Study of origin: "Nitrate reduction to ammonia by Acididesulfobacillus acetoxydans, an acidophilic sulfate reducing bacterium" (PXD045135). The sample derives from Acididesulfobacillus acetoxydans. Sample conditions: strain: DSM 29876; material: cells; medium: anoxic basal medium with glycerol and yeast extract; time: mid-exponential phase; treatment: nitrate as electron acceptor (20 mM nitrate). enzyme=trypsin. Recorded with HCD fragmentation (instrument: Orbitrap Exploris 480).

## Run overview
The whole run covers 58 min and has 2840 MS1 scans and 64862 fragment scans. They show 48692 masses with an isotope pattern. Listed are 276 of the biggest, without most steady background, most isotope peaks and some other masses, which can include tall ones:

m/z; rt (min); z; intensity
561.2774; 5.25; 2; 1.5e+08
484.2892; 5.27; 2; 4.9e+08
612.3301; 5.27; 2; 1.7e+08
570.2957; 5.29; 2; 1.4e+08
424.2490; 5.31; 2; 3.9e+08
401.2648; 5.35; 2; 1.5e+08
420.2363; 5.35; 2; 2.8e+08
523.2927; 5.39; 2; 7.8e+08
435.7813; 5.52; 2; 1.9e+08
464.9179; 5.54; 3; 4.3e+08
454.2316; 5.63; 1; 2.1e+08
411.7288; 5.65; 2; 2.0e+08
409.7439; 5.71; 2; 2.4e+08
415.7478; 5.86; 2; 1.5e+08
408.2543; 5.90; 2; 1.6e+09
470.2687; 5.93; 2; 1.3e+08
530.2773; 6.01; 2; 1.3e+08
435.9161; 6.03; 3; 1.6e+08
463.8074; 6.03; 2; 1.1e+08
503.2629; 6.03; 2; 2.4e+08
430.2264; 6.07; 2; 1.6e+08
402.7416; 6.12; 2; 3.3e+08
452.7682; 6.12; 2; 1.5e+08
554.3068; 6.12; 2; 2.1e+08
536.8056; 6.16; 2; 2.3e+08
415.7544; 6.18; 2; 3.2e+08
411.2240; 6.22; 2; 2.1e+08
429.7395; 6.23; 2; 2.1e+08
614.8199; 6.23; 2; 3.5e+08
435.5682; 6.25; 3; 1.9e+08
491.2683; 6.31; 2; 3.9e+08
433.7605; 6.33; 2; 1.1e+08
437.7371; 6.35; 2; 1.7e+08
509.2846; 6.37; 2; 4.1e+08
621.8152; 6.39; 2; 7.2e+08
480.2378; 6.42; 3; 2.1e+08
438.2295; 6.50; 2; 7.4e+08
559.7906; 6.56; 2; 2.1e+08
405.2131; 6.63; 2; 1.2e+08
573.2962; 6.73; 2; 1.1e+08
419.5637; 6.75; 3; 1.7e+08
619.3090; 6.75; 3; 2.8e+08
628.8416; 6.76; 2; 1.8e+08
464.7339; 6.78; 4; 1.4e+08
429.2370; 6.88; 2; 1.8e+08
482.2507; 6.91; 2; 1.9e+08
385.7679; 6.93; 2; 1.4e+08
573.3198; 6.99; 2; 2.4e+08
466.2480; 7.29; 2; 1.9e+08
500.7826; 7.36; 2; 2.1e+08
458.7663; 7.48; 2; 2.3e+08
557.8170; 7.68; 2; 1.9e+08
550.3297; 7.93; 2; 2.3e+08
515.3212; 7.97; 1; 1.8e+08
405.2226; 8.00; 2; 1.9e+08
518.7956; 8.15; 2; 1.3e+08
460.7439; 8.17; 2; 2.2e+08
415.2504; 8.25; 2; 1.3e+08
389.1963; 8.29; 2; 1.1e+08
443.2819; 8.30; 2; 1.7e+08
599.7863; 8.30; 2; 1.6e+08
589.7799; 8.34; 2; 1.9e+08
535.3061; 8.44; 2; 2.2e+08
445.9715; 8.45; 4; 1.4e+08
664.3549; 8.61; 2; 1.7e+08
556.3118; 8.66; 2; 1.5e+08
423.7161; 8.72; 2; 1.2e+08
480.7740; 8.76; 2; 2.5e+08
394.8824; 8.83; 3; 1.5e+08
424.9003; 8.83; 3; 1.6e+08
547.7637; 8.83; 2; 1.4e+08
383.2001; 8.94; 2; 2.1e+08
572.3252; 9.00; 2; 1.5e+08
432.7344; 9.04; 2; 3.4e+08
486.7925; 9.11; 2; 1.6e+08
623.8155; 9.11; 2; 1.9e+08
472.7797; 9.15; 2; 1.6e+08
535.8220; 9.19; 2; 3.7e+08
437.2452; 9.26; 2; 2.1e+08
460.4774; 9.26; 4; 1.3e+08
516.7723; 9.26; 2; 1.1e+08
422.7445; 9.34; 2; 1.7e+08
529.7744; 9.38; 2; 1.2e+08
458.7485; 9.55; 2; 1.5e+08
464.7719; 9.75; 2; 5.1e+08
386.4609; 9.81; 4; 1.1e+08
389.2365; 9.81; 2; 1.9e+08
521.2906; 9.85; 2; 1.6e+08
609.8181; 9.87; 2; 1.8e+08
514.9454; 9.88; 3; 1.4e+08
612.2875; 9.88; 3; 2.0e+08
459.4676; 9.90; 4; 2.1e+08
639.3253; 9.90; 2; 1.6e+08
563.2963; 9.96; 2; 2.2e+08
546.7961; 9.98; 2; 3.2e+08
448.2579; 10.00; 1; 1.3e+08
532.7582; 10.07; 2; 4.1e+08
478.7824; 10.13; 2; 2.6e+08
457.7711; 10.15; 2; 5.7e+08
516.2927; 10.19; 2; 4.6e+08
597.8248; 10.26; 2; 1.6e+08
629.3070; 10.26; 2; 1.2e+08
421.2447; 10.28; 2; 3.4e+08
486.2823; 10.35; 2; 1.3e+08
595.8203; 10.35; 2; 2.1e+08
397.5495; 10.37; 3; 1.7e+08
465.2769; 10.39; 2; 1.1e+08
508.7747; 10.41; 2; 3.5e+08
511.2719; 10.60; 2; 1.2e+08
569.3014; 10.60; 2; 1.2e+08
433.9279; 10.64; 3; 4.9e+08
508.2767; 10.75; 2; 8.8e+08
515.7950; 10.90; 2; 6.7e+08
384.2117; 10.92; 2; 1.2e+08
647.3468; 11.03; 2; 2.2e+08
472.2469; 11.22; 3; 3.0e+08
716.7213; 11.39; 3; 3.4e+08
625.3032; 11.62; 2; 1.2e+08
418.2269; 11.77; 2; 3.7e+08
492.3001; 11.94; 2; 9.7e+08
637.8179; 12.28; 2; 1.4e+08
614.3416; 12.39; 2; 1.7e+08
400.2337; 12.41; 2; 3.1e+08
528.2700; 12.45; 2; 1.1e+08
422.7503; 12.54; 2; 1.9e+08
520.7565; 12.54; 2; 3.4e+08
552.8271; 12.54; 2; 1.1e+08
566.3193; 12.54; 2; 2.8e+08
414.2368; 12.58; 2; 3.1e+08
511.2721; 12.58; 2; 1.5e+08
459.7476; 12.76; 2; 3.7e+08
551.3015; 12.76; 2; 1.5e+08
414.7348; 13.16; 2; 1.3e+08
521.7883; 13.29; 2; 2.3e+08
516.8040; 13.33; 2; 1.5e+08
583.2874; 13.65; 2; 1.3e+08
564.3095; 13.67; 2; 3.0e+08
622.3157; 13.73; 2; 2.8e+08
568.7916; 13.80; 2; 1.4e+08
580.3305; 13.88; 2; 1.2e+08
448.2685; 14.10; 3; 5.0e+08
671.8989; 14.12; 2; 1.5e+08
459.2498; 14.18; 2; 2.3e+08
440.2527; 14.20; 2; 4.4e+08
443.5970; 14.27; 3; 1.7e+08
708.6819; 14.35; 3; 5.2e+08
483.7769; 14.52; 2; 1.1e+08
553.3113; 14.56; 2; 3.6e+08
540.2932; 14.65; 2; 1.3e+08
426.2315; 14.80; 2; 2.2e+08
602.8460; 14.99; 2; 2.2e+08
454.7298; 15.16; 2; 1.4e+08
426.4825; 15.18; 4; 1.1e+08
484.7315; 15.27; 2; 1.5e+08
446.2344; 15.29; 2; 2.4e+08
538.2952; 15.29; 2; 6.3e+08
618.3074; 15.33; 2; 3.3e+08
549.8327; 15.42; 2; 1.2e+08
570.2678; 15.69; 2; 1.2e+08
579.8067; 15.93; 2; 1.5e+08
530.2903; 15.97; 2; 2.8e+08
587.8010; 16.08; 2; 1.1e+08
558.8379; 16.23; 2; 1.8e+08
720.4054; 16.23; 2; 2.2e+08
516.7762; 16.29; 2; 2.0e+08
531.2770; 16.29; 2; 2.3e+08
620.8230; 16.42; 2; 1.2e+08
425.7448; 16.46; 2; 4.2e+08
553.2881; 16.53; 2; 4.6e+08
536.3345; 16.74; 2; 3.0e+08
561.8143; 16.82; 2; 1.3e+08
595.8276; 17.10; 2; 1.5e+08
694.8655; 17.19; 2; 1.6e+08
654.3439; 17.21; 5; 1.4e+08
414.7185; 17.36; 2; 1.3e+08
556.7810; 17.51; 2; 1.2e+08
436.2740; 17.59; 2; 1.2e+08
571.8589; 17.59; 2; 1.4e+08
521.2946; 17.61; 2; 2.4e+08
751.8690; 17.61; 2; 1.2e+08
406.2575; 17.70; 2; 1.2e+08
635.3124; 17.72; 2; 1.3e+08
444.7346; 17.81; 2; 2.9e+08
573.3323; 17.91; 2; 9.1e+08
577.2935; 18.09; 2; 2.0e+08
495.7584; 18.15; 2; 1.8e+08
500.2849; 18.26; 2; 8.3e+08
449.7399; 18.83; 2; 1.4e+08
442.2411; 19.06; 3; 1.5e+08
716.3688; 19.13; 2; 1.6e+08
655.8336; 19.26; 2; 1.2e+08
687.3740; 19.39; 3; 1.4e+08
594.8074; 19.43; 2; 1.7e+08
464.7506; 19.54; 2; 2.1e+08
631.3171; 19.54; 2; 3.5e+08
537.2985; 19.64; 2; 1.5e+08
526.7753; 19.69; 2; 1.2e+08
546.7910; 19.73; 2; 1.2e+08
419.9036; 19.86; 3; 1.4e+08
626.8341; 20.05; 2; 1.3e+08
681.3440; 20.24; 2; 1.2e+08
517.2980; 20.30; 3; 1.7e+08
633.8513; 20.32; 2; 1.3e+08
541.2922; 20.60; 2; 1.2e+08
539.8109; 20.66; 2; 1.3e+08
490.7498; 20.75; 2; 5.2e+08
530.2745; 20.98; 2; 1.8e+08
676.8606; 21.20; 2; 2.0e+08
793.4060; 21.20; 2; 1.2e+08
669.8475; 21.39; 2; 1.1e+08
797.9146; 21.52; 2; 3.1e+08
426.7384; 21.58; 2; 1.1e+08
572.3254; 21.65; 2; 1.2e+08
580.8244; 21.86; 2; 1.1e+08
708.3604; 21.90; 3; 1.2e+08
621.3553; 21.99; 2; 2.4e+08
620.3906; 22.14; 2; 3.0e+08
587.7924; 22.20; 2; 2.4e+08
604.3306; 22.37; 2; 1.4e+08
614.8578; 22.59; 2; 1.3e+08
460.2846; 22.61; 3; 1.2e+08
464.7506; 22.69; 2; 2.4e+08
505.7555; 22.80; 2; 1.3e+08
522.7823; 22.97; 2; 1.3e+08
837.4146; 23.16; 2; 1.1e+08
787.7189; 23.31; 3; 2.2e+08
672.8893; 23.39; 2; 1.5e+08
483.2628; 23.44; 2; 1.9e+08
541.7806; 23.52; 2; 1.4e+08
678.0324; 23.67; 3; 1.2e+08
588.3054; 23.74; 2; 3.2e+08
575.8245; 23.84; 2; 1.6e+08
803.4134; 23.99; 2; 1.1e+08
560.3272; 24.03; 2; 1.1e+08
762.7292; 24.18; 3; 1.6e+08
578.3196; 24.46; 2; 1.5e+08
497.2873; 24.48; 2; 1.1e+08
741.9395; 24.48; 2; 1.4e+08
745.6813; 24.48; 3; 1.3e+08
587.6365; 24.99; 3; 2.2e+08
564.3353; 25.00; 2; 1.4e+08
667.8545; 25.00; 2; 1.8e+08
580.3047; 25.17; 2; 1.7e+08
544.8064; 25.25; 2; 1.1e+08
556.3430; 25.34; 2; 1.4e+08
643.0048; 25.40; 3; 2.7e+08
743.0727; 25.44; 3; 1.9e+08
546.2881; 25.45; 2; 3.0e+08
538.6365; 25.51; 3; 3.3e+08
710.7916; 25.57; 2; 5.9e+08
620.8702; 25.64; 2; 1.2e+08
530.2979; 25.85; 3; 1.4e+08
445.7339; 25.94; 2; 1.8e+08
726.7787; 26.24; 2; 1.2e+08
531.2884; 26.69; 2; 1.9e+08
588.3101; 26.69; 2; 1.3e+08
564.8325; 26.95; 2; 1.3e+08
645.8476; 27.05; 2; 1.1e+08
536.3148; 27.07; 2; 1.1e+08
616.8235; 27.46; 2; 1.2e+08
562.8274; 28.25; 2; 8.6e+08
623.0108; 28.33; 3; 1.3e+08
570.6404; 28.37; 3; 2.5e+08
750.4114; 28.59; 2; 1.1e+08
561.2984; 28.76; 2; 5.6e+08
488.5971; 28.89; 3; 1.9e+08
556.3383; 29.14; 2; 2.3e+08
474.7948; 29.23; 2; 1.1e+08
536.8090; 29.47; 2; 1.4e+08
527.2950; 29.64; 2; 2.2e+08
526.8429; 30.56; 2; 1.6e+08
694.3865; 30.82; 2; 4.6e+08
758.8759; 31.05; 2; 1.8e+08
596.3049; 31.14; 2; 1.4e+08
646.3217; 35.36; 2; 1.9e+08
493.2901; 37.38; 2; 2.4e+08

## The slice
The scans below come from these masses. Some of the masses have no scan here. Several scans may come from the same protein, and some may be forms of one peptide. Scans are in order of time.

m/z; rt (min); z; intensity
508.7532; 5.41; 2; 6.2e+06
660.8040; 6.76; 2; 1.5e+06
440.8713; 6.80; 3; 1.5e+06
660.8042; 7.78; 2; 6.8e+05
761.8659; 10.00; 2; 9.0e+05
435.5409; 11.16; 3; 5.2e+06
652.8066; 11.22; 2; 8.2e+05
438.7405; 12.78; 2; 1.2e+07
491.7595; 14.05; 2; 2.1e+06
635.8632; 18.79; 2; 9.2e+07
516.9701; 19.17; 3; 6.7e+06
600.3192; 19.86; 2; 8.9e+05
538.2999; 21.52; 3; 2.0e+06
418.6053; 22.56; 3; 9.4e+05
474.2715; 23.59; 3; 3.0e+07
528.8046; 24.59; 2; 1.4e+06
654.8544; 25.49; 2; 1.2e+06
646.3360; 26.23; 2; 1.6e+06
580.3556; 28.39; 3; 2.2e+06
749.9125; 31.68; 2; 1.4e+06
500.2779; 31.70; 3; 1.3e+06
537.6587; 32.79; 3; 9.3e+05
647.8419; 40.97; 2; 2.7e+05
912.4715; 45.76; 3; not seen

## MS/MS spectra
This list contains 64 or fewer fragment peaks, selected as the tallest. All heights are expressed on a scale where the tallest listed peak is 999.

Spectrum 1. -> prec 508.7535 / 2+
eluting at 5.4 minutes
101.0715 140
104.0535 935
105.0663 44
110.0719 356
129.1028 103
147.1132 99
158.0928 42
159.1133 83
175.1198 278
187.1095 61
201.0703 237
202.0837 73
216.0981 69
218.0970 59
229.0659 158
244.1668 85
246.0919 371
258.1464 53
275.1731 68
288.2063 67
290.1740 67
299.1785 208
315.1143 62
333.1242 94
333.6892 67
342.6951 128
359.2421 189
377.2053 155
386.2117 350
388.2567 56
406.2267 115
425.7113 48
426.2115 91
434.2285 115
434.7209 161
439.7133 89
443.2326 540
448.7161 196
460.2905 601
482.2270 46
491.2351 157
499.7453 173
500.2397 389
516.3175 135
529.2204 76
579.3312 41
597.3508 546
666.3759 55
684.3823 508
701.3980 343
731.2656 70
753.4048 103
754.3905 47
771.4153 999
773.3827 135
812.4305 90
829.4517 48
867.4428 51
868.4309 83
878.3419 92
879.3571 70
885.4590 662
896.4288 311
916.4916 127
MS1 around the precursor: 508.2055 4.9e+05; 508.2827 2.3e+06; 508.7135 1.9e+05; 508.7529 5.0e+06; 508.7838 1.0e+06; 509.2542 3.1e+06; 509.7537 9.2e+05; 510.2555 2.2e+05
Ion assignments: y1 = 175.12 | y2 = 288.21 | y3 = 359.24 | y4 = 460.29 | y5 = 597.35 | y5^2 = 299.18 | y6 = 684.38 | y6^2 = 342.70 | y7 = 771.42 | y7^2 = 386.21 | y8 = 885.46 | y8^2 = 443.23 | b2 = 246.09 | b3 = 333.12 | y1-NH3 = 158.09 | y5-H2O^2 = 290.17 | y6-H2O = 666.38 | y6-H2O^2 = 333.69 | y7-H2O = 753.40 | y7-NH3 = 754.39 | y7-H2O^2 = 377.21 | y8-H2O = 867.44 | y8-NH3 = 868.43 | y8-H2O^2 = 434.23 | y8-NH3^2 = 434.72 | b2-NH3 = 229.07 | b3-H2O = 315.11 | a2 = 218.10 | precursor-H2O^2 = 499.75 | precursor-NH3^2 = 500.24 | int(NS) = 202.08 | imm M = 104.05 | imm H = 110.07
Sequence: MNSSHTALR (confidence 99%)
From: Glycoside hydrolase 18 (DEACI_1337, A0A8S0X4R0)
Further peaks fit a co-eluting peptide: VSQGQGAIQK/2 at m/z 508.28, with y1 = 147.11 | b2 = 187.11 | y2 = 275.17 | y3 = 388.26 | y5 = 516.32 | y7 = 701.40 | y8 = 829.45 | y9 = 916.49

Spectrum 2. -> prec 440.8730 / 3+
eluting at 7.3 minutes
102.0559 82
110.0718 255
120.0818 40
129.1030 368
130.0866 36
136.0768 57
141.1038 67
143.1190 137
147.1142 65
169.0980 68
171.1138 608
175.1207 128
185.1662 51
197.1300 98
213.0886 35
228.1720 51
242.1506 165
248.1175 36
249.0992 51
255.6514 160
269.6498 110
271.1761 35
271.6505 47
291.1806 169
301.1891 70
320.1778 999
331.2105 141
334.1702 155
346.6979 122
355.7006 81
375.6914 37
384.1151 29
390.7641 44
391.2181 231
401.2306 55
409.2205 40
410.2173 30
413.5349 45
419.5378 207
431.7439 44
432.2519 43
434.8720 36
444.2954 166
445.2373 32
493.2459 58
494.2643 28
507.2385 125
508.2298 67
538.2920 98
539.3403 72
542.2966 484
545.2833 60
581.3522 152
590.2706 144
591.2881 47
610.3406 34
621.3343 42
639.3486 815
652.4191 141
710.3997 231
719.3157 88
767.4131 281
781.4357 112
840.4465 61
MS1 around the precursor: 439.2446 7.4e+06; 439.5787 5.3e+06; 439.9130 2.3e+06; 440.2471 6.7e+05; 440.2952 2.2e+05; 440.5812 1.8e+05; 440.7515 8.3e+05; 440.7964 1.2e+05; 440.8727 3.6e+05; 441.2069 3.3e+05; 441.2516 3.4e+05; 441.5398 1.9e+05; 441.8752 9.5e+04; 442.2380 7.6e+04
Ion assignments: y1 = 175.12 | y5 = 507.24 | b3 = 401.23 | b4 = 538.29 | b4^2 = 269.65 | b5^2 = 334.17 | b9^2 = 508.23 | y7-CH4SO = 719.32 | precursor-CH4SO^3 = 419.54 | precursor-H2O^3 = 434.87 | imm E = 102.06 | imm H = 110.07 | imm F = 120.08
Sequence: RFPHEM(ox)SGGMR (confidence 90%)
From: ABC transporter (DEACI_2836, A0A8S0VXQ4)

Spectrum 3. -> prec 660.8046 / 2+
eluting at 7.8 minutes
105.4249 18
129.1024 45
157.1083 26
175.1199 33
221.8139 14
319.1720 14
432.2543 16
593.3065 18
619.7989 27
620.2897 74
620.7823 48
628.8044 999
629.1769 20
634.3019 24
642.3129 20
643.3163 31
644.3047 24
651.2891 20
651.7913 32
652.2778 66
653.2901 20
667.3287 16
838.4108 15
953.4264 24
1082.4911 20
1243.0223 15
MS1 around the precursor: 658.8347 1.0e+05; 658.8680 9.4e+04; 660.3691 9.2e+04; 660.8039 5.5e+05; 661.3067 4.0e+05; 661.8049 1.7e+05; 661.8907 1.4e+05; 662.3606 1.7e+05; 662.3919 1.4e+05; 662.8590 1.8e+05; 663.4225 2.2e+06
Ion assignments: y1 = 175.12 | b5 = 667.33 | y1-H2O = 157.11 | y9-CH4SO = 953.43 | b10-CH4SO = 1082.49 | precursor-CH4SO^2 = 628.80 | precursor-H2O^2 = 651.79 | precursor-NH3^2 = 652.28
Sequence: RFPHEM(ox)SGGMR (confidence 35%) or RFPHEMSGGM(ox)R (confidence 25%)
Too few site-determining ions to place the modification firmly.
From: ABC transporter (DEACI_2836, A0A8S0VXQ4), if the peptide is right

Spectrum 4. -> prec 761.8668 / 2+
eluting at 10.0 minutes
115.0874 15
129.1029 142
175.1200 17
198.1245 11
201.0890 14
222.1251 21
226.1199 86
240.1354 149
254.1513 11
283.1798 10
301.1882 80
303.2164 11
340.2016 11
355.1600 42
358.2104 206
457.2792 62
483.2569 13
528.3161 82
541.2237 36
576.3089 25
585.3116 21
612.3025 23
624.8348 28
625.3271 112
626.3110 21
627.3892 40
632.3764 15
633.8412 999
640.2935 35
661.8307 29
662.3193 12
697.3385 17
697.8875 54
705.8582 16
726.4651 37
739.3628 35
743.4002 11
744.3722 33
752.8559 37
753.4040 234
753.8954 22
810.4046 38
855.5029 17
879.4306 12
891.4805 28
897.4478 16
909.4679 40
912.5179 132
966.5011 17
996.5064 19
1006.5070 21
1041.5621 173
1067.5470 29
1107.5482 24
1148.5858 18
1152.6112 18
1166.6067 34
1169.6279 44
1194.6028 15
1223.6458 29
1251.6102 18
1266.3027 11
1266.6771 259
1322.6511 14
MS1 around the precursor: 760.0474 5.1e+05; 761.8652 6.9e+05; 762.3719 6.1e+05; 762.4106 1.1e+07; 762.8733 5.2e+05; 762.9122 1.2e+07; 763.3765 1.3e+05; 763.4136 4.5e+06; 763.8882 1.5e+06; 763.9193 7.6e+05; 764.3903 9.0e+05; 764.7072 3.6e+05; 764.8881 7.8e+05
Ion assignments: y1 = 175.12 | y2 = 303.22 | y5 = 632.38 | y7 = 891.48 | y8 = 1006.51 | y9 = 1107.55 | y10 = 1194.60 | y11 = 1251.61 | y11^2 = 626.31 | y12 = 1322.65 | y12^2 = 661.83 | y13^2 = 697.34 | b2 = 201.09 | y4-NH3 = 528.32 | precursor-H2O^2 = 752.86
Sequence: EAAGSTDQMSELKR (confidence 90%)
From: 4-hydroxy-tetrahydrodipicolinate synthase (dapA, A0A8S0X6H2)
Further peaks fit a co-eluting peptide: EKPQEGEVVAVGPGK/2 at m/z 762.41, with y3 = 301.19 | y4 = 358.21 | y5 = 457.28 | b4 = 483.26 | b5 = 612.30 | y7 = 627.39 | y9 = 855.50 | y10 = 912.52 | b9 = 996.51 | y11 = 1041.56 | b10 = 1067.55 | y12 = 1169.63 | y13 = 1266.68

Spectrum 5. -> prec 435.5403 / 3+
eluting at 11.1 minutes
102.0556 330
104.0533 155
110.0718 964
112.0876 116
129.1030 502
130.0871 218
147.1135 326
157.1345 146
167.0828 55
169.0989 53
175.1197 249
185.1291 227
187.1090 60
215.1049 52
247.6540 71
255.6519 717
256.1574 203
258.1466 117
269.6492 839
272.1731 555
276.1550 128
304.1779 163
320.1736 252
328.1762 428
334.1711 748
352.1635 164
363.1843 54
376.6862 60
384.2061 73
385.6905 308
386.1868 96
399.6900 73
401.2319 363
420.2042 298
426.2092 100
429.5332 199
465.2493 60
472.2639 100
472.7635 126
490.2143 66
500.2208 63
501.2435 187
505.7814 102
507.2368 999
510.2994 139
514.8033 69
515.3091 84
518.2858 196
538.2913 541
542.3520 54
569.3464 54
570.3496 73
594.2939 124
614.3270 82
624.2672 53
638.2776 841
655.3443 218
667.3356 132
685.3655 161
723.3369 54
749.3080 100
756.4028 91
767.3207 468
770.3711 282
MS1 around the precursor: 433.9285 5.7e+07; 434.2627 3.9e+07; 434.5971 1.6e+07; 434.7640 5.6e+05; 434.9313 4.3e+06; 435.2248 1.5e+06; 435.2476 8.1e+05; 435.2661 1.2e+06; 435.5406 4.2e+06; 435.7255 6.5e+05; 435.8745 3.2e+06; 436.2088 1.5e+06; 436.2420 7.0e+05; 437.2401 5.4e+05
Relative to scan 2, this peptide measures about 16.00 Da lighter. The peaks in common include that scan's b3, b4, b4^2, b5^2, y1 and y5.
Ion assignments: y1 = 175.12 | y3 = 363.18 | y4 = 420.20 | y5 = 507.24 | y6 = 638.28 | y7 = 767.32 | b2 = 304.18 | b3 = 401.23 | b4 = 538.29 | b4^2 = 269.65 | b5 = 667.34 | b5^2 = 334.17 | b6^2 = 399.69 | y5-NH3 = 490.21 | y7-H2O = 749.31 | b3-NH3 = 384.21 | a4 = 510.30 | precursor-H2O^3 = 429.53 | imm E = 102.06 | imm M = 104.05 | imm H = 110.07 | imm R-NH3 = 112.09
Sequence: RFPHEMSGGMR (confidence 99%)
From: ABC transporter (DEACI_2836, A0A8S0VXQ4)
Further peaks fit a co-eluting peptide: IAALGGDPR/2 at m/z 435.25, with b2 = 185.13 | y2 = 272.17 | y5 = 501.24 | y6 = 614.33 | y7 = 685.37 | y8 = 756.40

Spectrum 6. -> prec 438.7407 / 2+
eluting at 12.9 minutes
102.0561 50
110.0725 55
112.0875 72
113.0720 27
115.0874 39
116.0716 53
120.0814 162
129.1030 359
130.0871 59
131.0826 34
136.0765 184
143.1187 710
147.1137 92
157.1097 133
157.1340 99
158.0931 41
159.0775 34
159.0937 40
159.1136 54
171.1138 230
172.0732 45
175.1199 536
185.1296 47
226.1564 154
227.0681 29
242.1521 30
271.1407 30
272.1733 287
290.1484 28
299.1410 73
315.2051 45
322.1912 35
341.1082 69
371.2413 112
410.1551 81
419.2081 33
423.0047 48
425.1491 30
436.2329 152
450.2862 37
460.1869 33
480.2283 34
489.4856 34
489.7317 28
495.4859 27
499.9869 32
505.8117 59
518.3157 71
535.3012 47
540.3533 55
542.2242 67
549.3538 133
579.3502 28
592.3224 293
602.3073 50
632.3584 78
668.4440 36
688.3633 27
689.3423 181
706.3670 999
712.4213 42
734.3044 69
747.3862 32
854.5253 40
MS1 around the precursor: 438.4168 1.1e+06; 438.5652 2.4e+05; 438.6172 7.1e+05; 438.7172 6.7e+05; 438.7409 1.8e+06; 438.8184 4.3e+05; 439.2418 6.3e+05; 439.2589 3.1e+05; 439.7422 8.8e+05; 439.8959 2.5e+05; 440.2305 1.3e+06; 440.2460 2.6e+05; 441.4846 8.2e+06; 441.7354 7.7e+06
Ion assignments: y1 = 175.12 | y2 = 322.19 | y3 = 436.23 | y4 = 535.30 | y5 = 592.32 | y6 = 706.37 | b2 = 171.11 | y1-H2O = 157.11 | y1-NH3 = 158.09 | y3-NH3 = 419.21 | y6-NH3 = 689.34 | a2 = 143.12 | int(NG) = 172.07 | int(VNG) = 271.14 | imm R-NH3 = 112.09 | imm F = 120.08
Sequence: AVNGVNFR (confidence 99%)
From: ABC transporter (DEACI_2836, A0A8S0VXQ4)

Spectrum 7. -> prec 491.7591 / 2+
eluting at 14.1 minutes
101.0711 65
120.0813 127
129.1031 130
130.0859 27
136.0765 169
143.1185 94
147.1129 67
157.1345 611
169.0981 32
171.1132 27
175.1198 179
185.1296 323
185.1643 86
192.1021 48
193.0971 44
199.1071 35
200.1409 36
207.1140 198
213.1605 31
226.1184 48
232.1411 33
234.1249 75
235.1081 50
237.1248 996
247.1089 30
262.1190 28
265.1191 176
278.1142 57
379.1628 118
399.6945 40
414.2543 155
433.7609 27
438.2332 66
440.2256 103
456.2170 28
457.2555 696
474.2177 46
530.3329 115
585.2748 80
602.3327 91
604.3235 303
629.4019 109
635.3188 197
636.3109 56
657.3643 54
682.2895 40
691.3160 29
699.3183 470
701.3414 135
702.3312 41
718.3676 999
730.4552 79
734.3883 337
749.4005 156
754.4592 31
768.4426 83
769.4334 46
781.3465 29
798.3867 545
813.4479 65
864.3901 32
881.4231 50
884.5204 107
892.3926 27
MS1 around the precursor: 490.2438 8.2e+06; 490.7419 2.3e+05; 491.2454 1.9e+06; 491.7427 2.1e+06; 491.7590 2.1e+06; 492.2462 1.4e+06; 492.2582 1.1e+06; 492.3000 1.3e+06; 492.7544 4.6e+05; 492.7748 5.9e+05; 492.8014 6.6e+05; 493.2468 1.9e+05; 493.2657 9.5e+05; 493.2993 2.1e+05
Ion assignments: y1 = 147.11 | y4 = 438.23 | y5 = 585.27 | y6 = 699.32 | y7 = 798.39 | y7^2 = 399.69 | b2 = 185.13 | y1-H2O = 129.10 | y1-NH3 = 130.09 | y6-CH4SO = 635.32 | y6-NH3 = 682.29 | y7-CH4SO = 734.39 | a2 = 157.13 | imm F = 120.08
Sequence: ALVNM(ox)SGFK (confidence 99%)
From: 4-hydroxy-tetrahydrodipicolinate synthase (dapA, A0A8S0X6H2)
Further peaks fit a co-eluting peptide: TYNFPQGR/2 at m/z 491.74, with y1 = 175.12 | y2 = 232.14 | b2 = 265.12 | b3 = 379.16 | y4 = 457.26 | y5 = 604.32 | y6 = 718.37

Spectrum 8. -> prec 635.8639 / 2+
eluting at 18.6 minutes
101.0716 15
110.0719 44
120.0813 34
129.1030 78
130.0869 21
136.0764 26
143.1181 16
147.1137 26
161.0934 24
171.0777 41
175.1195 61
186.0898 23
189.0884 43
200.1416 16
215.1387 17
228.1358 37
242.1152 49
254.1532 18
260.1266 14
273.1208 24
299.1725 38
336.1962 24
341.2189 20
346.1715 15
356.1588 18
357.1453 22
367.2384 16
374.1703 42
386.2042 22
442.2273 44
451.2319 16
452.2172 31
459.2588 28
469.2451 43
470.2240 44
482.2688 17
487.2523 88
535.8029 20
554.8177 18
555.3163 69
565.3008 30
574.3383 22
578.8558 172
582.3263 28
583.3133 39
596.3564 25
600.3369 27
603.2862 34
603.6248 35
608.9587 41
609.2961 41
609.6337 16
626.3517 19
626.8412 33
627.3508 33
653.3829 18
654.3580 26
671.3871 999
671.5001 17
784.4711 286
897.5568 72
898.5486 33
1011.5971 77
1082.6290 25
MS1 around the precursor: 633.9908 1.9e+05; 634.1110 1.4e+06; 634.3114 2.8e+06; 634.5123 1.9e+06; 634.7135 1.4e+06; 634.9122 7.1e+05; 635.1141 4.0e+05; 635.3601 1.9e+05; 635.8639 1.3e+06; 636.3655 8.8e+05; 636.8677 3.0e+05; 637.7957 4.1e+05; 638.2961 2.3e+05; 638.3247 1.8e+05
Ion assignments: y1 = 175.12 | y5 = 574.34 | y6 = 671.39 | y6^2 = 336.20 | y7 = 784.47 | y8 = 897.56 | y9 = 1011.60 | y10 = 1082.63 | b2 = 189.09 | b3 = 260.13 | b4 = 374.17 | b5 = 487.25 | b6 = 600.34 | y6-H2O = 653.38 | y6-NH3 = 654.36 | b2-H2O = 171.08 | b3-H2O = 242.12 | b4-H2O = 356.16 | b4-NH3 = 357.15 | b5-H2O = 469.25 | b5-NH3 = 470.22 | b6-H2O = 582.33 | b6-NH3 = 583.31 | a2 = 161.09 | a4 = 346.17 | a5 = 459.26 | precursor-NH3^2 = 627.35 | int(AN) = 186.09 | int(NL-CO) = 200.14 | int(NL) = 228.14 | int(SAN) = 273.12 | int(ANL) = 299.17 | int(NLL) = 341.22 | int(SANL) = 386.20 | imm Q = 101.07
Sequence: TSANLLPATVQR (confidence 99%)
From: 4-hydroxy-tetrahydrodipicolinate synthase (dapA, A0A8S0X6H2)

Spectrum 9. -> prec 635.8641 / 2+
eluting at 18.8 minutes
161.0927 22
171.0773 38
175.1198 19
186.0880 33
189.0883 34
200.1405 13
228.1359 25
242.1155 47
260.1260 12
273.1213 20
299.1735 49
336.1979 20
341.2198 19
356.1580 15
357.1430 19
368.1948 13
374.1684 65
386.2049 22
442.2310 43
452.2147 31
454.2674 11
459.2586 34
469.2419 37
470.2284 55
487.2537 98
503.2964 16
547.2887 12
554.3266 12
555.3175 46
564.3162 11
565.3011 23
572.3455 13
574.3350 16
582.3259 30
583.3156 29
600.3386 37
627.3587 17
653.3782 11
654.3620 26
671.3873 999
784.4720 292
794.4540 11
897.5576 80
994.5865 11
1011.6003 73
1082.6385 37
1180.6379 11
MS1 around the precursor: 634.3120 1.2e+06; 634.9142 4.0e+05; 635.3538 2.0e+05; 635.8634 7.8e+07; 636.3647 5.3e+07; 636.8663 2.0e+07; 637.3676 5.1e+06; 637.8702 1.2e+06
Same precursor as scan 8 and at about the same time. Recurring here: scan 8's y1, y5, y6, y6^2, y7, y8, y9 and y10.
Ion assignments: y1 = 175.12 | y4 = 503.30 | y5 = 574.34 | y6 = 671.39 | y6^2 = 336.20 | y7 = 784.47 | y8 = 897.56 | y9 = 1011.60 | y10 = 1082.64 | b2 = 189.09 | b3 = 260.13 | b4 = 374.17 | b5 = 487.25 | b6 = 600.34 | y6-H2O = 653.38 | y6-NH3 = 654.36 | b2-H2O = 171.08 | b3-H2O = 242.12 | b4-H2O = 356.16 | b4-NH3 = 357.14 | b5-H2O = 469.24 | b5-NH3 = 470.23 | b6-H2O = 582.33 | b6-NH3 = 583.32 | a2 = 161.09 | a5 = 459.26 | a6 = 572.35 | int(AN) = 186.09 | int(NL-CO) = 200.14 | int(NL) = 228.14 | int(SAN) = 273.12 | int(ANL) = 299.17 | int(NLL) = 341.22 | int(SANL) = 386.20
Sequence: TSANLLPATVQR (confidence 99%)
From: 4-hydroxy-tetrahydrodipicolinate synthase (dapA, A0A8S0X6H2)

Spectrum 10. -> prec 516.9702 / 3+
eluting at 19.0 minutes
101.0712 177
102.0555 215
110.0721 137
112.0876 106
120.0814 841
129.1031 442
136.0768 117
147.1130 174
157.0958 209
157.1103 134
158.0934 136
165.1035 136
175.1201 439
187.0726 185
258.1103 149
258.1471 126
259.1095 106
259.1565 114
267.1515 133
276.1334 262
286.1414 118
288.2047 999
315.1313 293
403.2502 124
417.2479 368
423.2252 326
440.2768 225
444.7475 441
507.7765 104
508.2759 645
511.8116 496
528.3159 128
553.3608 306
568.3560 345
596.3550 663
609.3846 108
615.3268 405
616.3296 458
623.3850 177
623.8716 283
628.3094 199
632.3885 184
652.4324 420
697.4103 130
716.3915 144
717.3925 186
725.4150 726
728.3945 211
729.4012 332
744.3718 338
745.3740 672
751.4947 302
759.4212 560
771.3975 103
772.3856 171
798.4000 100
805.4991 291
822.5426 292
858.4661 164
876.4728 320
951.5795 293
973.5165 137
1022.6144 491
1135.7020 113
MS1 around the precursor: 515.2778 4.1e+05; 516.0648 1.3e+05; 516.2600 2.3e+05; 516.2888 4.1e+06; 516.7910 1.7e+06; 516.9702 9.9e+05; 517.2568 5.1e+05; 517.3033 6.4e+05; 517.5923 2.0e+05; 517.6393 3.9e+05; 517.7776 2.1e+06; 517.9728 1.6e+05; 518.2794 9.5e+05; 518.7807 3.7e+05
Ion assignments: y1 = 147.11 | y3 = 440.28 | y4 = 553.36 | y5 = 652.43 | y6 = 751.49 | y7 = 822.54 | y8 = 951.58 | y9 = 1022.61 | y9^2 = 511.81 | y10 = 1135.70 | y10^2 = 568.36 | y11^2 = 632.39 | y13^2 = 725.42 | b2 = 157.10 | b3 = 286.14 | b8 = 798.40 | y7-NH3 = 805.50 | y7-NH3^2 = 403.25 | y11-H2O^2 = 623.39 | y11-NH3^2 = 623.87 | b12-NH3^2 = 615.33 | a2 = 129.10 | a3 = 258.15 | int(GEQ) = 315.13 | imm Q = 101.07 | imm E = 102.06 | imm H = 110.07 | imm R-NH3 = 112.09
Sequence: VGEQIAEAVVLHRK (confidence 99%)
From: ABC transporter (DEACI_2836, A0A8S0VXQ4)

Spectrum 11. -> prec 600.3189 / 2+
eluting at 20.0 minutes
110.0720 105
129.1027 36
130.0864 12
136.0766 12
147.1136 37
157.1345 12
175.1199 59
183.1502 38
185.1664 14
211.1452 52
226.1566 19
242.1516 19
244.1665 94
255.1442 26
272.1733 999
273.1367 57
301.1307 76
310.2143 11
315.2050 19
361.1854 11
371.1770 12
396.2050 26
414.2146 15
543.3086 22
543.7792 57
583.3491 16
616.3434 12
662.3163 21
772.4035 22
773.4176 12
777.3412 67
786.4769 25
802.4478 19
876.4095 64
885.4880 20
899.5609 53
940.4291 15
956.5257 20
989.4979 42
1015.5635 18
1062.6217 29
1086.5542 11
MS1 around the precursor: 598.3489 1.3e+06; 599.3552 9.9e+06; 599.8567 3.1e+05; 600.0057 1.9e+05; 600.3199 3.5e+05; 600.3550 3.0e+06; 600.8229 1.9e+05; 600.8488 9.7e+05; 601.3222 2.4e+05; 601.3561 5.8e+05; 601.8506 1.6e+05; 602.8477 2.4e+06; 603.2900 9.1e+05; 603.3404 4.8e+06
Ion assignments: y1 = 175.12 | y3 = 361.19 | y6 = 662.32 | y7 = 777.34 | y8 = 876.41 | y9 = 989.50 | y10 = 1086.55 | y10^2 = 543.78 | b2 = 211.15 | a2 = 183.15
Sequence: LPLVDATEGER (confidence 99%)
From: 4-hydroxy-tetrahydrodipicolinate synthase (dapA, A0A8S0X6H2)
Further peaks fit a co-eluting peptide: HYLLSSALAPK/2 at m/z 600.35, with y1 = 147.11 | y2 = 244.17 | b2 = 301.13 | y3 = 315.21 | b3 = 414.21 | b7 = 772.40 | y8 = 786.48 | b8 = 885.49 | y9 = 899.56 | b9 = 956.53 | y10 = 1062.62

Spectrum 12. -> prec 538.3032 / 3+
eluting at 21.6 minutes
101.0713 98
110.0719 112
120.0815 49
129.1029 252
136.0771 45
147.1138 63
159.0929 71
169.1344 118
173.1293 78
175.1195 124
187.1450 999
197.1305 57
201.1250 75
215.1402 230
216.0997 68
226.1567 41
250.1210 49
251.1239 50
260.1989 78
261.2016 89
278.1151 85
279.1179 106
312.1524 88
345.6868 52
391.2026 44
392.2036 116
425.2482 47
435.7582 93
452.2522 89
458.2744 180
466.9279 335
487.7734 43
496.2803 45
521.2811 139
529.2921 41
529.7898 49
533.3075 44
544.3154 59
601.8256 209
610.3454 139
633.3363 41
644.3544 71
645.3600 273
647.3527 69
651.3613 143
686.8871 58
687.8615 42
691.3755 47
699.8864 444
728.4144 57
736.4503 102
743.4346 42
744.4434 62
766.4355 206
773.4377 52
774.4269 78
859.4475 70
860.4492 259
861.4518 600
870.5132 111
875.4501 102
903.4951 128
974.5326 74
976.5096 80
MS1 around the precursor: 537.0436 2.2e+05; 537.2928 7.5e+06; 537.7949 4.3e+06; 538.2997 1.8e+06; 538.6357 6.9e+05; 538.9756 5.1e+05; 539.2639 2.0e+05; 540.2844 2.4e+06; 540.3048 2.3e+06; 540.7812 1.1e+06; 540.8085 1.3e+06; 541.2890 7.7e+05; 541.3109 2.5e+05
Ion assignments: y1 = 175.12 | y5 = 610.35 | y7 = 766.44 | y8 = 903.50 | y8^2 = 452.25 | y9 = 974.53 | y9^2 = 487.77 | y10^2 = 544.32 | y11^2 = 601.83 | y13^2 = 699.89 | y13^3 = 466.93 | b2 = 215.14 | b13^2 = 651.36 | y13-NH3^2 = 691.38 | b2-H2O = 197.13 | a2 = 187.15 | int(PVDLA) = 496.28 | int(PVDLAH) = 633.34 | imm Q = 101.07 | imm H = 110.07
Sequence: TLPVDLAHGVGQIHR (confidence 99%)
From: Uncharacterized protein (DEACI_0376, A0A8S0X0C4)

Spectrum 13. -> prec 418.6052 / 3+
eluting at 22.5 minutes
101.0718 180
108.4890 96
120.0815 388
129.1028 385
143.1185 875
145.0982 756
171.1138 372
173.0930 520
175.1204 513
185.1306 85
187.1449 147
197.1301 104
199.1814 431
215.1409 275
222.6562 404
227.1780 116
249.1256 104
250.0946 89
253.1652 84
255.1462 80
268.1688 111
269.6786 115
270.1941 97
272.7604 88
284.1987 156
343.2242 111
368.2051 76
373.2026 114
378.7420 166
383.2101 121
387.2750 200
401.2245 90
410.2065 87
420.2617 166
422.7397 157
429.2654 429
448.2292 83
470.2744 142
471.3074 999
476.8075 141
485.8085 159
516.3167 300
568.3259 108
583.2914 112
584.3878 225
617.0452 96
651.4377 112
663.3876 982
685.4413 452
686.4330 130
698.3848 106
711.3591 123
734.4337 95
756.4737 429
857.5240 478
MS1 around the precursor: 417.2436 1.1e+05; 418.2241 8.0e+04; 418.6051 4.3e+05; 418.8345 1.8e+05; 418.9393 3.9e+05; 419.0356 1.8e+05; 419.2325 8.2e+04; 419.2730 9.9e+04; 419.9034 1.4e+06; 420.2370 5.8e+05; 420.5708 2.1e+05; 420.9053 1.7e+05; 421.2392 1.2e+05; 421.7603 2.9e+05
Ion assignments: y1 = 175.12 | y4 = 471.31 | y5 = 584.39 | y6 = 685.44 | y6^2 = 343.22 | y7 = 756.47 | y7^2 = 378.74 | y8 = 857.52 | y8^2 = 429.27 | y9^2 = 485.81 | b2 = 171.11 | b3 = 284.20 | y8-H2O^2 = 420.26 | y9-H2O^2 = 476.81 | a2 = 143.12 | int(TA-CO) = 145.10 | int(TA) = 173.09 | int(LT-CO) = 187.14 | int(LT-H2O) = 197.13 | int(LL-CO) = 199.18 | int(LT) = 215.14 | int(LL) = 227.18
Sequence: GLLLTATLPAKR (confidence 99%)
From: Glycoside hydrolase 18 (DEACI_1337, A0A8S0X4R0)

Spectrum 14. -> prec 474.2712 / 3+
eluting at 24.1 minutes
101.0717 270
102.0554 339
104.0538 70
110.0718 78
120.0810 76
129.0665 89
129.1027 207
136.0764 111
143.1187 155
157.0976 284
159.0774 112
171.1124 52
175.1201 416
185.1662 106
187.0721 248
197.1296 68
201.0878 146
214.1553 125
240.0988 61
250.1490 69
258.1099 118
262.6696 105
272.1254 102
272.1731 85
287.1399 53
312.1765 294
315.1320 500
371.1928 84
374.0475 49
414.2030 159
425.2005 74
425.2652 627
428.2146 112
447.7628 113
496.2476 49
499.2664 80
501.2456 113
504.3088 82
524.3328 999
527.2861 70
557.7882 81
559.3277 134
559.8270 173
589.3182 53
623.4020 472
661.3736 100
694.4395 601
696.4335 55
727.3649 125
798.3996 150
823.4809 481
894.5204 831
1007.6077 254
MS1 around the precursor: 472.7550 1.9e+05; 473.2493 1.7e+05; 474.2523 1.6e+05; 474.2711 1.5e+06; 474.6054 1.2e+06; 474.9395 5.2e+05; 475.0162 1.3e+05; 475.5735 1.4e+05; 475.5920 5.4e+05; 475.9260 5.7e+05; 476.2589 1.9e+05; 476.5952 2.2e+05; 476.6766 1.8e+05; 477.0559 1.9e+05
Against scan 10, this peptide measures about 128.10 Da lighter. The peaks in common include that scan's b2 and b8. Moved by the same mass: scan 10's y3 to 312.18 (y2 here), y4 to 425.27 (y3 here), y5 to 524.33 (y4 here), y6 to 623.40 (y5 here), y7 to 694.44 (y6 here).
Ion assignments: y1 = 175.12 | y2 = 312.18 | y3 = 425.27 | y4 = 524.33 | y4^2 = 262.67 | y5 = 623.40 | y6 = 694.44 | y7 = 823.48 | y8 = 894.52 | y8^2 = 447.76 | y9 = 1007.61 | y9^2 = 504.31 | y12^2 = 661.37 | b2 = 157.10 | b4 = 414.20 | b5 = 527.29 | b7 = 727.36 | b8 = 798.40 | y10-H2O^2 = 559.33 | y10-NH3^2 = 559.83 | a2 = 129.10 | int(AV-CO) = 143.12 | int(GE-CO) = 159.08 | int(AV) = 171.11 | int(GE) = 187.07 | int(AE) = 201.09 | int(EQ-H2O) = 240.10 | int(EQ) = 258.11 | int(AEA) = 272.13 | int(GEQ) = 315.13 | int(EQI) = 371.19 | int(GEQI) = 428.21 | imm Q = 101.07 | imm E = 102.06 | imm H = 110.07
Sequence: VGEQIAEAVVLHR (confidence 99%)
From: ABC transporter (DEACI_2836, A0A8S0VXQ4)

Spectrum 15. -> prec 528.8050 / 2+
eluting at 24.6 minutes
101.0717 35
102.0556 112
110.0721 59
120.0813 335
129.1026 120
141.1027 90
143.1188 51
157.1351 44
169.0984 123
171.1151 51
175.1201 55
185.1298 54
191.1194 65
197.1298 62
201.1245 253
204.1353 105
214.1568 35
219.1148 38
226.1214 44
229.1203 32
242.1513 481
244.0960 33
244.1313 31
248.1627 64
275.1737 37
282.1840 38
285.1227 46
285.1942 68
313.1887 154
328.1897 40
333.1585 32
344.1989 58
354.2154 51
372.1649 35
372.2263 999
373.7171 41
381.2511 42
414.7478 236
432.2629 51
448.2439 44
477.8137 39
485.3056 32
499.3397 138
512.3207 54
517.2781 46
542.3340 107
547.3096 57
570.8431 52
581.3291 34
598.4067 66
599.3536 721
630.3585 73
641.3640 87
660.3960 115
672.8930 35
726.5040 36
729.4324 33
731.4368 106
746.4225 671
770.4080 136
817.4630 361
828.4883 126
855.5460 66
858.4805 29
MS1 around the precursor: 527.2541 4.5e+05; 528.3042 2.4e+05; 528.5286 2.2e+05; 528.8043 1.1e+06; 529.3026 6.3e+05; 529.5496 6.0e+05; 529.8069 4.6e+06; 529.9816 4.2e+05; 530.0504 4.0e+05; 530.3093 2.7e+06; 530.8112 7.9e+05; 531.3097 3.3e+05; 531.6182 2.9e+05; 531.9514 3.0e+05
Ion assignments: y2 = 248.16 | y4 = 448.24 | y5 = 547.31 | y6 = 660.40 | y7 = 731.44 | y8 = 828.49 | y8^2 = 414.75 | b2 = 229.12 | y1-H2O = 129.10 | a2 = 201.12 | imm E = 102.06
Sequence: DIPALVAETK (confidence 90%)
From: Glycoside hydrolase 18 (DEACI_1337, A0A8S0X4R0)
Further peaks fit a co-eluting peptide: LRLEEEFGGEVEKVPVKR/4 at m/z 529.30, with y1 = 175.12 | y4 = 499.34 | b4 = 512.32 | y5 = 598.41 | b5 = 641.36 | y6 = 726.50 | b6 = 770.41 | y7 = 855.55

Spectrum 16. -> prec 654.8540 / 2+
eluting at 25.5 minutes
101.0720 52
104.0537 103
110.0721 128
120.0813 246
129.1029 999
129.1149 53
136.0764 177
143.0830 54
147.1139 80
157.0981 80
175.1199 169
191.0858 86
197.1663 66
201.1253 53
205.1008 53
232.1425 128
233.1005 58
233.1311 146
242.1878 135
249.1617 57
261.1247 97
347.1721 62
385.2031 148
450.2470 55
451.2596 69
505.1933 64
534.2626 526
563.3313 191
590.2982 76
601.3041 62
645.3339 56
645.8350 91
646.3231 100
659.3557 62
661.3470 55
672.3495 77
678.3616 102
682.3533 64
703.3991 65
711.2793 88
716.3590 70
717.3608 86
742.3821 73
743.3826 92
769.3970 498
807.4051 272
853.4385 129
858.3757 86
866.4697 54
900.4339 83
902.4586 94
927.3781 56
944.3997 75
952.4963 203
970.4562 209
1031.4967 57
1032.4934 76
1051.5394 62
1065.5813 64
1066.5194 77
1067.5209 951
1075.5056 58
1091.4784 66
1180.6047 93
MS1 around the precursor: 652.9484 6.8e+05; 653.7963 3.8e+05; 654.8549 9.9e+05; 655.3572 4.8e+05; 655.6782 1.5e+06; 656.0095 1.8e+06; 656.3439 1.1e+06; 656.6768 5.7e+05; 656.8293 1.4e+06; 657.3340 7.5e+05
Ion assignments: y1 = 175.12 | y4 = 450.25 | y5 = 563.33 | y6 = 678.36 | y7 = 807.41 | y8 = 970.46 | y9 = 1067.52 | y9^2 = 534.26 | y10 = 1180.60 | b2 = 242.19 | int(PYED) = 505.19 | imm F = 120.08 | imm R = 129.11 | imm Y = 136.08
Sequence: KLPYEDLGFAR (confidence 99%)
From: 5-(Carboxyamino)imidazole ribonucleotide mutase (DEACI_2546, A0A8S0XC17)
Further peaks fit a co-eluting peptide: AFPEHSLAVIMPAQSNPR/3 at m/z 655.68, with y5 = 601.30 | y6 = 672.35 | y7 = 769.40 | y8 = 900.43 | b9 = 952.50 | b10 = 1065.58

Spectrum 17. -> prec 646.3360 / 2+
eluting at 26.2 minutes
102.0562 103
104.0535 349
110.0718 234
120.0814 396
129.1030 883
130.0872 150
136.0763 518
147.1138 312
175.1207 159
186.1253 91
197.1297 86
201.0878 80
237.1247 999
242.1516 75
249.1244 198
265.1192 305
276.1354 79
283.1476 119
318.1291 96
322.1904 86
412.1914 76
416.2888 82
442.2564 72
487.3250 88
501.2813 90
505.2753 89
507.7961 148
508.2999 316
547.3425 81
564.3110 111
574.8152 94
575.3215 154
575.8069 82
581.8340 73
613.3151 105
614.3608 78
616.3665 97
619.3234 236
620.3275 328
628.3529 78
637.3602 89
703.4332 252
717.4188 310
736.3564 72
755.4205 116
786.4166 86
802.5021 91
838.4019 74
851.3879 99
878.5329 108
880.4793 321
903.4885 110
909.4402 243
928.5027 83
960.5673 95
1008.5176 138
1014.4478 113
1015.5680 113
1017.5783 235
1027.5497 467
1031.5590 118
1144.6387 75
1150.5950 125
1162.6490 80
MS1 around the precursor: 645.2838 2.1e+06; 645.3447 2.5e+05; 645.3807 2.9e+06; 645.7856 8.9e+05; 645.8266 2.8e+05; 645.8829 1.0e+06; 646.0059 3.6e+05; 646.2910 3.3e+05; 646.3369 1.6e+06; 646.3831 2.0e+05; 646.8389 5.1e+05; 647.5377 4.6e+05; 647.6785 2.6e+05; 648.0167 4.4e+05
Ion assignments: y1 = 147.11 | y4 = 416.29 | y5 = 487.33 | y6 = 616.37 | y7 = 717.42 | y8 = 880.48 | y9 = 1027.55 | b2 = 265.12 | b3 = 412.19 | y1-H2O = 129.10 | y1-NH3 = 130.09 | y9-H2O^2 = 505.28 | a2 = 237.12 | int(AGI) = 242.15 | imm E = 102.06 | imm F = 120.08 | imm Y = 136.08
Sequence: TYFYTEAGIVK (confidence 99%)
From: ABC transporter (DEACI_2836, A0A8S0VXQ4)

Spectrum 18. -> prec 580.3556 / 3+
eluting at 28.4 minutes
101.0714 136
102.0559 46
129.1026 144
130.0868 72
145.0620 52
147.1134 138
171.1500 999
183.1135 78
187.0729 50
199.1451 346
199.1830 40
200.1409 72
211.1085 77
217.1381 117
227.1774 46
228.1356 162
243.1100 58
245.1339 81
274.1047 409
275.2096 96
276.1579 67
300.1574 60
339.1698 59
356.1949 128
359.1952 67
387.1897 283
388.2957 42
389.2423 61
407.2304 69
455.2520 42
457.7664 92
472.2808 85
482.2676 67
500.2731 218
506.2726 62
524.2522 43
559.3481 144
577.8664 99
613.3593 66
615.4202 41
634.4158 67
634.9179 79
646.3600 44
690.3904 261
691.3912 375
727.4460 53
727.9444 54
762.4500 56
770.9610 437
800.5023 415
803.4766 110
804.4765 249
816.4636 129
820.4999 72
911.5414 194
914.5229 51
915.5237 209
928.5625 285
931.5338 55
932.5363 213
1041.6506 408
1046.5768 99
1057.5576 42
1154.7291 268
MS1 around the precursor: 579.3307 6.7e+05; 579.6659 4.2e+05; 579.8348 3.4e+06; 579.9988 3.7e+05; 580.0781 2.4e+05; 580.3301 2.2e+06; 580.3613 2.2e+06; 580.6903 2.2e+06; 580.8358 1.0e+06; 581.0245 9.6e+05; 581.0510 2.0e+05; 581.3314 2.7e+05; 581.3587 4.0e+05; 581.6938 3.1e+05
Ion assignments: y1 = 147.11 | y2 = 275.21 | y3 = 388.30 | y5 = 615.42 | y7 = 800.50 | y8 = 928.56 | y9 = 1041.65 | y10 = 1154.73 | y10^2 = 577.87 | y11^2 = 634.42 | y13^2 = 727.45 | y14^2 = 770.96 | y15^2 = 820.50 | b2 = 199.15 | y1-H2O = 129.10 | y1-NH3 = 130.09 | y8-NH3 = 911.54 | y14-NH3^2 = 762.45 | a2 = 171.15 | int(SG) = 145.06 | int(GE) = 187.07 | int(IL-CO) = 199.18 | int(NL-CO) = 200.14 | int(IL) = 227.18 | int(NL) = 228.14 | int(QN) = 243.11 | int(SGE) = 274.10 | int(GEI) = 300.16 | int(QNL) = 356.19 | int(SGEI) = 387.19 | imm Q = 101.07 | imm E = 102.06 | y11^2 M+1 = 634.92 | y13^2 M+1 = 727.94
Sequence: VVSGEILLQGQNLLKK (confidence 99%)
From: ABC transporter (DEACI_2836, A0A8S0VXQ4)

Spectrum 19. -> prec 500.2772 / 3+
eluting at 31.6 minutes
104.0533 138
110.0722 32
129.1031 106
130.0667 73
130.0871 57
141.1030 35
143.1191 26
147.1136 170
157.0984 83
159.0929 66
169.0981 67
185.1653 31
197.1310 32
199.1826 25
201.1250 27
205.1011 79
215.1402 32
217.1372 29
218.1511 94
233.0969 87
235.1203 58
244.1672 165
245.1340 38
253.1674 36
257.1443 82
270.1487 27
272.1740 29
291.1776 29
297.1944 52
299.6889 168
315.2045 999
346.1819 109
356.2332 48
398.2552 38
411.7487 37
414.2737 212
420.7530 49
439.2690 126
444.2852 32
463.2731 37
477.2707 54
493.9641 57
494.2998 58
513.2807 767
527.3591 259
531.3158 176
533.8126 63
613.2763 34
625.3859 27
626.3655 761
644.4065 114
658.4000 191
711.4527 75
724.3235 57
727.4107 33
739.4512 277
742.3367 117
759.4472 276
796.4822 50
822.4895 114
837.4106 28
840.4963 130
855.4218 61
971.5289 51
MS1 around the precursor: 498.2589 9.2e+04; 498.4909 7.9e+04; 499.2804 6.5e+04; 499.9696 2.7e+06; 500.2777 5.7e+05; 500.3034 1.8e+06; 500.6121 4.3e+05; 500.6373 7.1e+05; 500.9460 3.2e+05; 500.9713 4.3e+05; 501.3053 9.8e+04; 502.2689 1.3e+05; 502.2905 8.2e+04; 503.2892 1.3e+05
Ion assignments: y1 = 147.11 | y2 = 244.17 | y4 = 444.29 | y5 = 531.32 | y6 = 644.41 | b2 = 235.12 | b6 = 742.34 | b7 = 855.42 | y1-H2O = 129.10 | y1-NH3 = 130.09 | b6-H2O = 724.32 | b7-H2O = 837.41 | imm H = 110.07 | imm W = 159.09
Sequence: HPYTWGLLSSLPK (confidence 99%)
From: ABC transporter (DEACI_2836, A0A8S0VXQ4)
Further peaks fit a co-eluting peptide: LRQDILTMLVPAK/3 at m/z 499.97, with y2 = 218.15 | y3 = 315.20 | b3 = 398.26 | y4 = 414.27 | b4 = 513.28 | y5 = 527.36 | b5 = 626.37 | y6 = 658.40 | b6 = 739.45 | y7 = 759.45 | b7 = 840.50

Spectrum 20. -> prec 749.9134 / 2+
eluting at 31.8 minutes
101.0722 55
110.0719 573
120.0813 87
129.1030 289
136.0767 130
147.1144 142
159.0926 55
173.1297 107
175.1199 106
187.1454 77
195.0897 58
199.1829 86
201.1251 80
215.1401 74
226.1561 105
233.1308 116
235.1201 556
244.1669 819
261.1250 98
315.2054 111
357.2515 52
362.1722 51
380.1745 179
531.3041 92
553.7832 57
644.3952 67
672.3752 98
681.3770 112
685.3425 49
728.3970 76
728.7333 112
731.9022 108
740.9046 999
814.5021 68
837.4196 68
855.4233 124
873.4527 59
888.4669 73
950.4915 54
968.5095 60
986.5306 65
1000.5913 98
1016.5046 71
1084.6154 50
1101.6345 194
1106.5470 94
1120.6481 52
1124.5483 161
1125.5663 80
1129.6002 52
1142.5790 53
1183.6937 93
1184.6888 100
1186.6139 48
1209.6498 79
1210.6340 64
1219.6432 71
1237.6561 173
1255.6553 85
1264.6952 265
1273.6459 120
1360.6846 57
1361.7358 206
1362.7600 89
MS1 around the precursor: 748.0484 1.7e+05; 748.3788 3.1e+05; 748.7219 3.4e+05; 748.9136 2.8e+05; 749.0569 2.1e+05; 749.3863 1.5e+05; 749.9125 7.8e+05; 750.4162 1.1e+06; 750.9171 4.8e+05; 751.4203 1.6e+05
The same neutral mass as scan 19, in a different charge state and at about the same time. Shared peaks include scan 19's b2, b7, y1, y2, y5 and y6.
Ion assignments: y1 = 147.11 | y2 = 244.17 | y3 = 357.25 | y5 = 531.30 | y6 = 644.40 | y8 = 814.50 | y9 = 1000.59 | y10 = 1101.63 | y11 = 1264.70 | y12 = 1361.74 | y12^2 = 681.38 | b2 = 235.12 | b7 = 855.42 | b8 = 968.51 | b10 = 1142.58 | b11 = 1255.66 | y1-H2O = 129.10 | y2-H2O = 226.16 | y10-NH3 = 1084.62 | y12-H2O^2 = 672.38 | b3-H2O = 380.17 | b7-H2O = 837.42 | b8-H2O = 950.49 | b10-H2O = 1124.55 | b11-H2O = 1237.66 | precursor-H2O^2 = 740.90 | int(LS-CO) = 173.13 | int(LS) = 201.13 | int(PY-CO) = 233.13 | int(PY) = 261.13 | int(PYT) = 362.17 | imm H = 110.07 | imm Y = 136.08 | imm W = 159.09
Sequence: HPYTWGLLSSLPK (confidence 99%)
From: ABC transporter (DEACI_2836, A0A8S0VXQ4)

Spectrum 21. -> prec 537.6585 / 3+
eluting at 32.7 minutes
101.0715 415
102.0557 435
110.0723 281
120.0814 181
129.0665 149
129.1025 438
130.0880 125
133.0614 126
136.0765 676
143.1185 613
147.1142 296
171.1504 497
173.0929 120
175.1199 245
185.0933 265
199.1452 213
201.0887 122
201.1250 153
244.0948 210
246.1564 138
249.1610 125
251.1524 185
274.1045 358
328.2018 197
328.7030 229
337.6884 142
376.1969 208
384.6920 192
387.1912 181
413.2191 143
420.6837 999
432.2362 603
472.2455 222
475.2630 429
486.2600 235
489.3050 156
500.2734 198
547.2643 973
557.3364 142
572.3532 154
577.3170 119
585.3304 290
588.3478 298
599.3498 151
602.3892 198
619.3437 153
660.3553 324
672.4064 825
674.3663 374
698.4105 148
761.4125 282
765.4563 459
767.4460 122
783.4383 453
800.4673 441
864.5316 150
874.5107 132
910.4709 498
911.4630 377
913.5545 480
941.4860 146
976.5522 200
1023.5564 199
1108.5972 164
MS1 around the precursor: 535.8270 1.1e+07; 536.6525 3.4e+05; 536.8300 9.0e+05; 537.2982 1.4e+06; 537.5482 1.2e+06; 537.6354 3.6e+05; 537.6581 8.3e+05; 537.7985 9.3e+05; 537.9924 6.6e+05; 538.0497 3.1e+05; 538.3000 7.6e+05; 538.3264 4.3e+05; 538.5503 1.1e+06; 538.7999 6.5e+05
Relative to scan 18, the neutral mass is about 128.09 Da lighter. The peaks in common include that scan's b2 and y1. Moved by the same mass: scan 18's y7 to 672.41 (y6 here), y8 to 800.47 (y7 here), y9 to 913.55 (y8 here).
Ion assignments: y1 = 147.11 | y6 = 672.41 | y7 = 800.47 | y8 = 913.55 | b2 = 199.15 | b5 = 472.25 | b6 = 585.33 | b7 = 698.41 | y1-H2O = 129.10 | y1-NH3 = 130.09 | y7-NH3 = 783.44 | a2 = 171.15 | a6 = 557.34 | int(SGE) = 274.10 | int(SGEI) = 387.19 | int(GQNL) = 413.22 | imm Q = 101.07 | imm E = 102.06
Sequence: VVSGEILLQGQNLLK (confidence 99%)
From: ABC transporter (DEACI_2836, A0A8S0VXQ4)

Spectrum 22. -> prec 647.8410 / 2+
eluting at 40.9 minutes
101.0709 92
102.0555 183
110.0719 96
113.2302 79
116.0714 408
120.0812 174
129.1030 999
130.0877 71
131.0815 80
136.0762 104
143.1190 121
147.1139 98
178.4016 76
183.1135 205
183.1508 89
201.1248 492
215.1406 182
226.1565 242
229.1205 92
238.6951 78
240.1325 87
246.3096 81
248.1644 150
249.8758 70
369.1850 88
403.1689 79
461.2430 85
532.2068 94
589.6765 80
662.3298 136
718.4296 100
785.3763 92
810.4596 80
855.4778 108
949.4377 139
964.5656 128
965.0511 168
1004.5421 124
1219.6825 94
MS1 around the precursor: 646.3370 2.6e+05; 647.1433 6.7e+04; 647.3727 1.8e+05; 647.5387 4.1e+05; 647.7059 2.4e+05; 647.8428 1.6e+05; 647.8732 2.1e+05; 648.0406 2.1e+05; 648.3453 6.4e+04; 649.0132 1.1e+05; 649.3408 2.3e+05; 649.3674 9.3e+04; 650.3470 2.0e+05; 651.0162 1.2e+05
Ion assignments: -
Sequence: no reliable match

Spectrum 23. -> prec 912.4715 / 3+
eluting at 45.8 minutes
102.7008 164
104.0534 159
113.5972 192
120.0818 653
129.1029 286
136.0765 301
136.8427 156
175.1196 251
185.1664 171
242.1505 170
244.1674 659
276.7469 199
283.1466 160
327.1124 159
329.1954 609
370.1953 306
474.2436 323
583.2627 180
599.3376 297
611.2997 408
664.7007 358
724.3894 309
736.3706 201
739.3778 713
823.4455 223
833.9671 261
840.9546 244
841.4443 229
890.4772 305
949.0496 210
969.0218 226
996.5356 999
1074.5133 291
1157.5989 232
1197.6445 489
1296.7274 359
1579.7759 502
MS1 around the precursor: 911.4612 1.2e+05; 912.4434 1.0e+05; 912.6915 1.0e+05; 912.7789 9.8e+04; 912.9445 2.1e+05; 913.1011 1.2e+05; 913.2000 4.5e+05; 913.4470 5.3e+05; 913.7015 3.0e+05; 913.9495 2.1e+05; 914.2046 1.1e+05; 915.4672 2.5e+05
Ion assignments: -
Sequence: no reliable match

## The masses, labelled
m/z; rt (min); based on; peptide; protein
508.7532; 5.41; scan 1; MNSSHTALR; Glycoside hydrolase 18 (A0A8S0X4R0)
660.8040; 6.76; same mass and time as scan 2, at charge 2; RFPHEM(ox)SGGMR; ABC transporter (A0A8S0VXQ4)
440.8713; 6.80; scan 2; RFPHEM(ox)SGGMR; ABC transporter (A0A8S0VXQ4)
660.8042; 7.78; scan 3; RFPHEM(ox)SGGMR (only a guess); ABC transporter (A0A8S0VXQ4), if the peptide is right
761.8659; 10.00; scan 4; EAAGSTDQMSELKR; dapA
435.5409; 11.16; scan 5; RFPHEMSGGMR; ABC transporter (A0A8S0VXQ4)
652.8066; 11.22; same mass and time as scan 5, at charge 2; RFPHEMSGGMR; ABC transporter (A0A8S0VXQ4)
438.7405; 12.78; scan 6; AVNGVNFR; ABC transporter (A0A8S0VXQ4)
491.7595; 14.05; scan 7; ALVNM(ox)SGFK; dapA
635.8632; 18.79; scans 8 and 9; TSANLLPATVQR; dapA
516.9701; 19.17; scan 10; VGEQIAEAVVLHRK; ABC transporter (A0A8S0VXQ4)
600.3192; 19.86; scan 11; LPLVDATEGER; dapA
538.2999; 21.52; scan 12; TLPVDLAHGVGQIHR; Uncharacterized protein (A0A8S0X0C4)
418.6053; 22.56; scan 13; GLLLTATLPAKR; Glycoside hydrolase 18 (A0A8S0X4R0)
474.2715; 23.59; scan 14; VGEQIAEAVVLHR; ABC transporter (A0A8S0VXQ4)
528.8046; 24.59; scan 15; DIPALVAETK; Glycoside hydrolase 18 (A0A8S0X4R0)
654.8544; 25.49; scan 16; KLPYEDLGFAR; 5-(Carboxyamino)imidazole ribonucleotide mutase (A0A8S0XC17)
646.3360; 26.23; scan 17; TYFYTEAGIVK; ABC transporter (A0A8S0VXQ4)
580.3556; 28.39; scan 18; VVSGEILLQGQNLLKK; ABC transporter (A0A8S0VXQ4)
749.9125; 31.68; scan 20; HPYTWGLLSSLPK; ABC transporter (A0A8S0VXQ4)
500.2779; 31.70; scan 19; HPYTWGLLSSLPK; ABC transporter (A0A8S0VXQ4)
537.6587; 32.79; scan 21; VVSGEILLQGQNLLK; ABC transporter (A0A8S0VXQ4)
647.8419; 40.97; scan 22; unassigned; -
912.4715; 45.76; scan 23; unassigned; -

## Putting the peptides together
- Scans 1, 13 and 15: 3 peptides of Glycoside hydrolase 18 (DEACI_1337, A0A8S0X4R0). These scans cover residues 1-9, 152-163 and 245-254 of its 324 residues.
- Scans 2, 5, 6, 10, 14, 17, 18, 19, 20 and 21: 8 peptides of ABC transporter (DEACI_2836, A0A8S0VXQ4). These scans cover residues 13-31, 65-80, 110-123, 151-161 and 249-261 of its 323 residues. Scan 3 may belong here too.
- Scans 4, 7, 8, 9 and 11: 4 peptides of 4-hydroxy-tetrahydrodipicolinate synthase (dapA, A0A8S0X6H2). These scans cover residues 143-154, 166-179, 258-266 and 272-282 of its 295 residues.